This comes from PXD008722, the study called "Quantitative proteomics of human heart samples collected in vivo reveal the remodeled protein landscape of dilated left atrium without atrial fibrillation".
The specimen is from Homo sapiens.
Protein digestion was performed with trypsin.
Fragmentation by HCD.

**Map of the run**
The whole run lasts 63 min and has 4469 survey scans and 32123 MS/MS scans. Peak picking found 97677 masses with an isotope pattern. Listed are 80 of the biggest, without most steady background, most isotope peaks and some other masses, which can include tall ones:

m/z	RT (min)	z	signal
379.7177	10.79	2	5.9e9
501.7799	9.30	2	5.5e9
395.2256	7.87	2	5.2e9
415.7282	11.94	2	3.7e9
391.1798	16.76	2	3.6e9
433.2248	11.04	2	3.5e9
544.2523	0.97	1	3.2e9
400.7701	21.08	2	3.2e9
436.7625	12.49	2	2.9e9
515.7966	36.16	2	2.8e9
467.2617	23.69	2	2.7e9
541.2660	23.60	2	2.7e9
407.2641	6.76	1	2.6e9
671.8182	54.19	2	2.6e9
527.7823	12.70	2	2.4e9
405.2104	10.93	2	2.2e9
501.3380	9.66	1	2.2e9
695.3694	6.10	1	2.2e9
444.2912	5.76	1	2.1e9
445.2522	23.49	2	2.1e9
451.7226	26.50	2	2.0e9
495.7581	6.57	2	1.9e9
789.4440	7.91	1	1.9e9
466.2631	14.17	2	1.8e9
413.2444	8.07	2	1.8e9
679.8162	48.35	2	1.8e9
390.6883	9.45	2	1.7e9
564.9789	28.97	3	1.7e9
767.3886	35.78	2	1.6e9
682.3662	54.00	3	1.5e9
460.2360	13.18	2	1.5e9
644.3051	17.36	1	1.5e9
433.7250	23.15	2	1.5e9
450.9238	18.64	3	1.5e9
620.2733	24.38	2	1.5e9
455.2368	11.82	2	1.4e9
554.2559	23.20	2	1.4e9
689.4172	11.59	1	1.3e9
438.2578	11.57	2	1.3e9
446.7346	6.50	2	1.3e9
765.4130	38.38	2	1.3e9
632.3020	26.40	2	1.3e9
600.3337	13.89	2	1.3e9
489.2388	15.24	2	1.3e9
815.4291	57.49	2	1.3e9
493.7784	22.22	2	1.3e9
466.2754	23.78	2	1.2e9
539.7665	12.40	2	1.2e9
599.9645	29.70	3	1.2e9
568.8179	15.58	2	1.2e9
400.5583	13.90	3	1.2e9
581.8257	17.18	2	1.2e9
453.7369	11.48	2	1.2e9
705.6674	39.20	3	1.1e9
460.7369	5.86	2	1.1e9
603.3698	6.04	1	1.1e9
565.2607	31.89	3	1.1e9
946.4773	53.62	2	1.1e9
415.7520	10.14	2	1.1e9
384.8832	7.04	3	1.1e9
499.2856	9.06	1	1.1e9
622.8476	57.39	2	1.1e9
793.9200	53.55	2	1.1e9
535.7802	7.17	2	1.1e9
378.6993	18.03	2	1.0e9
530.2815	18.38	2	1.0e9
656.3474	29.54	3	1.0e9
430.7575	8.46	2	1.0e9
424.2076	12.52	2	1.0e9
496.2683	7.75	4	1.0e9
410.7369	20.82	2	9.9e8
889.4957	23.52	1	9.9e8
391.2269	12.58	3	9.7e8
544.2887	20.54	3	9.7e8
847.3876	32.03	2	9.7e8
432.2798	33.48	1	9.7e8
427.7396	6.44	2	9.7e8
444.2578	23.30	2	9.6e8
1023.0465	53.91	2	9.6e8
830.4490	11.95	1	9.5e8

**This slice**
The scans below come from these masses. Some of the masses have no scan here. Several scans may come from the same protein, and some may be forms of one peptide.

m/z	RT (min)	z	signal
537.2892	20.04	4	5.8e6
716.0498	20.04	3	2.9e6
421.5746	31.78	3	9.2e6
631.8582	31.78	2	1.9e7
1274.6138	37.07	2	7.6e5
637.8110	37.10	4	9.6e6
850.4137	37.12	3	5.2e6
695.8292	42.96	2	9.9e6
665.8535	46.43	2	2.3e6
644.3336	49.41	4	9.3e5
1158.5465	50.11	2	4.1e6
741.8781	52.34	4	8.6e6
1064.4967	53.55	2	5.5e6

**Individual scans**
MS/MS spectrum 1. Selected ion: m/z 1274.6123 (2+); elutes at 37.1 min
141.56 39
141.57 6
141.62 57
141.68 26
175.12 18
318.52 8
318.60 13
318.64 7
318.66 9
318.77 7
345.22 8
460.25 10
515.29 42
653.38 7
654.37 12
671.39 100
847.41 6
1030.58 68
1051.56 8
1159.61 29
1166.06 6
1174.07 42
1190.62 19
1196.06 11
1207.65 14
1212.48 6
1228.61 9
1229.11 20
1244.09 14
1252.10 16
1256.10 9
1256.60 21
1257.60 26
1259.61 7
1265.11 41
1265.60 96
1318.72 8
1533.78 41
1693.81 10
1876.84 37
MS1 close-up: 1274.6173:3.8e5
Peptide: AEAQSC[Carbamidomethyl]TWMFKPQPVDRPVGSR as its M+1 isotope
Probability correct: 90%
Ion assignments: [(671.39, "y6"), (1265.60, "p-NH3(2+)"), (515.29, "y5"), (1174.07, "y20(2+)"), (1265.11, "p-H2O(2+)"), (1876.84, "b16"), (1190.62, "y11-NH3"), (175.12, "y1"), (1207.65, "y11"), (654.37, "y6-NH3"), (1318.72, "y12-NH3"), (653.38, "y6-H2O"), (1212.48, "b10")]

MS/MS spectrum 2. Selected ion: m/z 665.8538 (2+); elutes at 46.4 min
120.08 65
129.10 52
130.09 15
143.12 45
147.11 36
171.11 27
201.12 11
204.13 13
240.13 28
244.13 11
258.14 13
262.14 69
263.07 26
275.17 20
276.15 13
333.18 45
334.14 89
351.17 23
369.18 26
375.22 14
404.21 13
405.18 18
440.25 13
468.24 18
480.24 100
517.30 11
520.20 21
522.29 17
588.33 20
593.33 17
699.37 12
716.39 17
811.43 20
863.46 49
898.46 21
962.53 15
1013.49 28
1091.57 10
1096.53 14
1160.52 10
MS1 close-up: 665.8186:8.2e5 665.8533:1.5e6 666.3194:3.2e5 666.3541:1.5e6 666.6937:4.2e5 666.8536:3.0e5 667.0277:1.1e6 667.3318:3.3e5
Peptide: [Gln->pyro-Glu]-QKEVFQALEAGK
Probability correct: 99%
Ion assignments: [(120.08, "Imm-F"), (129.10, "y1-H2O"), (863.46, "y8"), (147.11, "y1"), (240.13, "b2"), (369.18, "b3"), (351.17, "b3-H2O"), (588.33, "y6"), (275.17, "y3"), (468.24, "b4"), (716.39, "y7"), (962.53, "y9"), (130.09, "y1-NH3"), (204.13, "y2"), (404.21, "y4"), (258.14, "y3-NH3"), (440.25, "a4"), (699.37, "y7-NH3"), (517.30, "y5"), (1091.57, "y10")]

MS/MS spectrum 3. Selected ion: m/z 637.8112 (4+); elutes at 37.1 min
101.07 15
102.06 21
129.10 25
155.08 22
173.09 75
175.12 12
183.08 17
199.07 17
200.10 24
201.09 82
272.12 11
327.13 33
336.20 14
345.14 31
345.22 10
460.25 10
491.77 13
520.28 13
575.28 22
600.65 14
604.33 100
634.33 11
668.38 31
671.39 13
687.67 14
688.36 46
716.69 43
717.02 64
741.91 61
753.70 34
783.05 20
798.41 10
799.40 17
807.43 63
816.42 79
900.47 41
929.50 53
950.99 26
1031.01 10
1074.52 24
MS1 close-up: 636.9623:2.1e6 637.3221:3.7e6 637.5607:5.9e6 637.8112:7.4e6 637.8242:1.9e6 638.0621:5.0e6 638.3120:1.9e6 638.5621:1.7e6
Peptide: AEAQSC[Carbamidomethyl]TWMFKPQPVDRPVGSR as its M+1 isotope
Probability correct: 99%
Ion assignments: [(604.33, "y11(2+)"), (201.09, "b2"), (173.09, "a2"), (717.02, "y18(3+)+i"), (807.43, "y14(2+)"), (741.91, "y13(2+)"), (716.69, "y18(3+)"), (900.47, "y15(2+)"), (668.38, "y12(2+)"), (950.99, "y16(2+)"), (200.10, "int(AQ)"), (1074.52, "y18(2+)"), (102.06, "Imm-E"), (783.05, "y20(3+)"), (183.08, "b2-H2O"), (101.07, "Imm-Q"), (336.20, "y6(2+)"), (600.65, "y15(3+)"), (687.67, "y17(3+)"), (671.39, "y6"), (491.77, "y9(2+)"), (175.12, "y1"), (634.33, "y16(3+)"), (272.12, "b3"), (1031.01, "y17(2+)")]

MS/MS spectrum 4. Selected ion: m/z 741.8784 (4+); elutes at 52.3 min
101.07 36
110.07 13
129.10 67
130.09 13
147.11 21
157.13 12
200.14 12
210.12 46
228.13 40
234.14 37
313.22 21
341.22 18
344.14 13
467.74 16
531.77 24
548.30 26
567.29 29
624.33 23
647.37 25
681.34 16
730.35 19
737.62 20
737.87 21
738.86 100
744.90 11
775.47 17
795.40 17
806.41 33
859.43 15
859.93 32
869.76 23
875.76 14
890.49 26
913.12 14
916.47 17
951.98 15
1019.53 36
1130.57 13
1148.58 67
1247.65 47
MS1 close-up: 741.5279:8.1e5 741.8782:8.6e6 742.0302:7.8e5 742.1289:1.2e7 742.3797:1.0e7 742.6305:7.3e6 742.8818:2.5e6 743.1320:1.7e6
Peptide: ADIWSFGITAIELATGAAPYHKYPPM[Oxidation]K
Probability correct: 60%
Ion assignments: [(738.86, "y13(2+)"), (129.10, "y1-H2O"), (1148.58, "b22-H2O(2+)"), (1247.65, "y10"), (624.33, "y10(2+)"), (737.87, "p-NH3(4+)+i"), (147.11, "y1"), (737.62, "p-NH3(4+)"), (730.35, "y13-NH3(2+)"), (916.47, "y7"), (951.98, "y17(2+)"), (110.07, "Imm-H"), (130.09, "y1-NH3")]

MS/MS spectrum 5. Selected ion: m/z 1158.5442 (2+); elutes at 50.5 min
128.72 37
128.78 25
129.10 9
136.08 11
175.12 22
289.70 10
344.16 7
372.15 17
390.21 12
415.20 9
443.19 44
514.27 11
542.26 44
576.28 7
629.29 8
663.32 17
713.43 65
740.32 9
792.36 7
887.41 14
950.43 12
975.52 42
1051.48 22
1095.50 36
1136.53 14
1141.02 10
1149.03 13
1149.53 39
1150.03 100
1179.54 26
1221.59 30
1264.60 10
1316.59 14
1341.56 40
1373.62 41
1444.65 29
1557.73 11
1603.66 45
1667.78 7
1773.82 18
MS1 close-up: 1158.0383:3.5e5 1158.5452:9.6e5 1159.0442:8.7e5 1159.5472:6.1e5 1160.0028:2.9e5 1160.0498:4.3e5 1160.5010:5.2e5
Peptide: REHINLGC[Carbamidomethyl]DMDFDIAGPSIR
Probability correct: 60%
Ion assignments: [(1150.03, "p-NH3(2+)"), (713.43, "y7"), (1603.66, "b13"), (975.52, "y9"), (1341.56, "b11"), (1149.53, "p-H2O(2+)"), (1095.50, "b9"), (1221.59, "y11"), (175.12, "y1")]

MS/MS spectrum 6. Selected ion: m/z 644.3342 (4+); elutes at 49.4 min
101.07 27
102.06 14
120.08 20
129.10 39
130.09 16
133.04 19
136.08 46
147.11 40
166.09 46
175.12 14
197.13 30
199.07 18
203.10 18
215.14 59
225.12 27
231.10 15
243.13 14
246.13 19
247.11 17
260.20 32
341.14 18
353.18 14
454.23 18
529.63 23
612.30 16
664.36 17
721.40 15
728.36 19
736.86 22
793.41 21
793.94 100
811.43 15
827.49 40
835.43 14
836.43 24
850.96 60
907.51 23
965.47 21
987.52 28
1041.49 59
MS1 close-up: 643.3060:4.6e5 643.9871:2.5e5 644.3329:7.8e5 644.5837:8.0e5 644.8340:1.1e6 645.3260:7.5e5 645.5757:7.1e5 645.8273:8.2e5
Peptide: ELGATEC[Carbamidomethyl]INPQDYKKPIQ[Deamidated]EVLK
Probability correct: 80%
Ion assignments: [(793.94, "y13(2+)"), (850.96, "y14(2+)"), (215.14, "a2"), (136.08, "Imm-Y"), (147.11, "y1"), (827.49, "y7"), (129.10, "y1-H2O"), (260.20, "y2"), (987.52, "y16(2+)"), (101.07, "Imm-Q"), (225.12, "b2-H2O"), (907.51, "y15(2+)"), (529.63, "y13(3+)"), (133.04, "Imm-C(cam)"), (341.14, "int(PQD)"), (203.10, "int(TE-CO)"), (454.23, "b5-H2O"), (130.09, "y1-NH3"), (231.10, "int(TE)"), (102.06, "a1"), (353.18, "b4-H2O"), (243.13, "b2")]

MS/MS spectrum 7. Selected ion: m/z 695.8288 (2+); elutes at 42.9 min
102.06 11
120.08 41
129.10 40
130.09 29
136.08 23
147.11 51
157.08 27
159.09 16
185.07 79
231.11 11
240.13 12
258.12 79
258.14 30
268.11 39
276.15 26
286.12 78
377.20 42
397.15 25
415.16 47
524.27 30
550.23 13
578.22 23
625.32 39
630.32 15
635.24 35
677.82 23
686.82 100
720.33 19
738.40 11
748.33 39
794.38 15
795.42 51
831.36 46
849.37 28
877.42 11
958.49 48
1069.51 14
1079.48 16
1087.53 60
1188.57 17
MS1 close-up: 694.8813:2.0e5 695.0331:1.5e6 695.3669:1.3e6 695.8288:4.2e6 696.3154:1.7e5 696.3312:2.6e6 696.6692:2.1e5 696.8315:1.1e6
Peptide: W[Oxidation]TEYGLTFTEK
Probability correct: 90%
Ion assignments: [(686.82, "p-H2O(2+)"), (286.12, "b2-H2O"), (1087.53, "y9"), (147.11, "y1"), (795.42, "y7"), (958.49, "y8"), (415.16, "b3-H2O"), (377.20, "y3"), (120.08, "Imm-F"), (129.10, "y1-H2O"), (748.33, "b6-H2O"), (625.32, "y5"), (635.24, "b5-H2O"), (258.14, "y2-H2O"), (524.27, "y4"), (130.09, "y1-NH3"), (849.37, "b7-H2O"), (276.15, "y2"), (136.08, "Imm-Y"), (578.22, "b4-H2O"), (1188.57, "y10"), (159.09, "Imm-W"), (1069.51, "y9-H2O"), (102.06, "Imm-E"), (738.40, "y6")]

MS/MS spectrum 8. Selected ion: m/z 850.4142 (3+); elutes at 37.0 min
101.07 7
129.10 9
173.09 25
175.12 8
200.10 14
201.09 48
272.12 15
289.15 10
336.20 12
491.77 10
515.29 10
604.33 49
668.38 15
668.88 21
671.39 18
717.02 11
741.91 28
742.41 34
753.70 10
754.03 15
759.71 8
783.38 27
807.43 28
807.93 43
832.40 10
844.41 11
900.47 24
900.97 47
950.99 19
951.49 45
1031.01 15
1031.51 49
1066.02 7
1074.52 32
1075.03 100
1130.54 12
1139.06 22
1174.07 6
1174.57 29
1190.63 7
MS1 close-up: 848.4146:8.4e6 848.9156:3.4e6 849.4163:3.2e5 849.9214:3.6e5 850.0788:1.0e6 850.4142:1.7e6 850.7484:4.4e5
Peptide: AEAQSC[Carbamidomethyl]TWMFKPQPVDRPVGSR as its M+2 isotope
Probability correct: 99%
Ion assignments: [(1075.03, "y18(2+)+i"), (1031.51, "y17(2+)+i"), (604.33, "y11(2+)"), (201.09, "b2"), (900.97, "y15(2+)+i"), (951.49, "y16(2+)+i"), (807.93, "y14(2+)+i"), (742.41, "y13(2+)+i"), (1074.52, "y18(2+)"), (1174.57, "y20(2+)+i"), (741.91, "y13(2+)"), (807.43, "y14(2+)"), (173.09, "a2"), (900.47, "y15(2+)"), (668.88, "y12(2+)+i"), (950.99, "y16(2+)"), (671.39, "y6"), (272.12, "b3"), (1031.01, "y17(2+)"), (668.38, "y12(2+)"), (200.10, "int(AQ)"), (336.20, "y6(2+)"), (515.29, "y5"), (491.77, "y9(2+)"), (175.12, "y1"), (1190.63, "y11-NH3"), (101.07, "Imm-Q"), (1066.02, "y18-NH3(2+)"), (1174.07, "y20(2+)")]

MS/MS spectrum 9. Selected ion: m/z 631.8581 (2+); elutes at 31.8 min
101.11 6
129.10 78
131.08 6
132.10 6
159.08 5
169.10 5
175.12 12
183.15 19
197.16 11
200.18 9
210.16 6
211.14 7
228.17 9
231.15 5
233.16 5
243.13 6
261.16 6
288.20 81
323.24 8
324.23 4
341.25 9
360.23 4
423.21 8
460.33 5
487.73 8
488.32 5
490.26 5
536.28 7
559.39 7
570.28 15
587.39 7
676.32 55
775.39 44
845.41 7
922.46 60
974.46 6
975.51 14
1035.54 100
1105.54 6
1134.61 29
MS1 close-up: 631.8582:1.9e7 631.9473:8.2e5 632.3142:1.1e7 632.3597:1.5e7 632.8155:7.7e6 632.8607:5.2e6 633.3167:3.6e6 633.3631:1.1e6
Peptide: KVLFVGESDIR
Probability correct: 99%
Ion assignments: [(1035.54, "y9"), (288.20, "y2"), (922.46, "y8"), (676.32, "y6"), (775.39, "y7"), (1134.61, "y10"), (975.51, "b9"), (175.12, "y1"), (341.25, "b3"), (228.17, "b2"), (200.18, "a2"), (323.24, "b3-H2O"), (587.39, "b5"), (211.14, "b2-NH3"), (559.39, "a5"), (101.11, "a1"), (261.16, "int(LF)"), (210.16, "b2-H2O"), (233.16, "int(LF-CO)"), (490.26, "y4"), (488.32, "b4"), (460.33, "a4"), (360.23, "int(VLF)"), (324.23, "b3-NH3")]

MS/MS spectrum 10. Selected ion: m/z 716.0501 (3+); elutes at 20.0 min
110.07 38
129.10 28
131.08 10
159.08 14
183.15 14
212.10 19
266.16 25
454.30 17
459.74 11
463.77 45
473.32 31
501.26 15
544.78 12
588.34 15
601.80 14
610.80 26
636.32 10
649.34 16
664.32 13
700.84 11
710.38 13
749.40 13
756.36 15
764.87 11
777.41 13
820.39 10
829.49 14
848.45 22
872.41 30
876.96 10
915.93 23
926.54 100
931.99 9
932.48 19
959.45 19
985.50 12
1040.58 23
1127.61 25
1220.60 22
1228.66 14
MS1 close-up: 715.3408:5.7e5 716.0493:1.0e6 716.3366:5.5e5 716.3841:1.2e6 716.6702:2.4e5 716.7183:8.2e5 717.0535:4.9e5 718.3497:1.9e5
Peptide: HKQGPTPTATSNPIQDGLRK
Probability correct: 99%
Ion assignments: [(926.54, "y8"), (463.77, "y8(2+)"), (110.07, "Imm-H"), (473.32, "y4"), (129.10, "y1-H2O"), (610.80, "b12(2+)"), (1127.61, "y10"), (266.16, "b2"), (1040.58, "y9"), (1220.60, "b12"), (848.45, "y16(2+)"), (212.10, "int(NP)"), (932.48, "y18-NH3(2+)"), (649.34, "b6"), (501.26, "b10-H2O(2+)"), (588.34, "y5"), (601.80, "b12-H2O(2+)"), (1228.66, "y11"), (829.49, "y7"), (749.40, "y14(2+)"), (710.38, "p-NH3(3+)"), (544.78, "b11-H2O(2+)"), (459.74, "b9(2+)"), (876.96, "y17(2+)"), (931.99, "y18-H2O(2+)")]

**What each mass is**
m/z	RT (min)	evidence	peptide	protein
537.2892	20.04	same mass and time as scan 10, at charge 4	HKQGPTPTATSNPIQDGLRK	XIRP1
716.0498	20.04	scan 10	HKQGPTPTATSNPIQDGLRK	XIRP1
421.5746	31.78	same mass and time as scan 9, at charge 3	KVLFVGESDIR	HS1BP3
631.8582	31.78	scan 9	KVLFVGESDIR	HS1BP3
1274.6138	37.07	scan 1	AEAQSC[Carbamidomethyl]TWMFKPQPVDRPVGSR as its M+1 isotope	XIRP1
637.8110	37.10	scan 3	AEAQSC[Carbamidomethyl]TWMFKPQPVDRPVGSR as its M+1 isotope	XIRP1
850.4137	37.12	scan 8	AEAQSC[Carbamidomethyl]TWMFKPQPVDRPVGSR as its M+2 isotope	XIRP1
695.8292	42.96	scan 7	W[Oxidation]TEYGLTFTEK	VDAC1
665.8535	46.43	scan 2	[Gln->pyro-Glu]-QKEVFQALEAGK	XIRP1
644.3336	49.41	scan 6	ELGATEC[Carbamidomethyl]INPQDYKKPIQ[Deamidated]EVLK (uncertain)	ADH1B (or a close relative), if the peptide is right
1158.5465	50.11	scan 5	REHINLGC[Carbamidomethyl]DMDFDIAGPSIR (uncertain)	VDAC1, if the peptide is right
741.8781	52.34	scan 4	ADIWSFGITAIELATGAAPYHKYPPM[Oxidation]K (uncertain)	OXSR1, if the peptide is right
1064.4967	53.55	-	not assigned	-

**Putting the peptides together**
- Scans 1, 2, 3, 8 and 10: 3 peptides of Xin actin-binding repeat-containing protein 1 (XIRP1, Q702N8). These scans cover residues 621-642, 696-707 and 1076-1095 of its 1843 residues.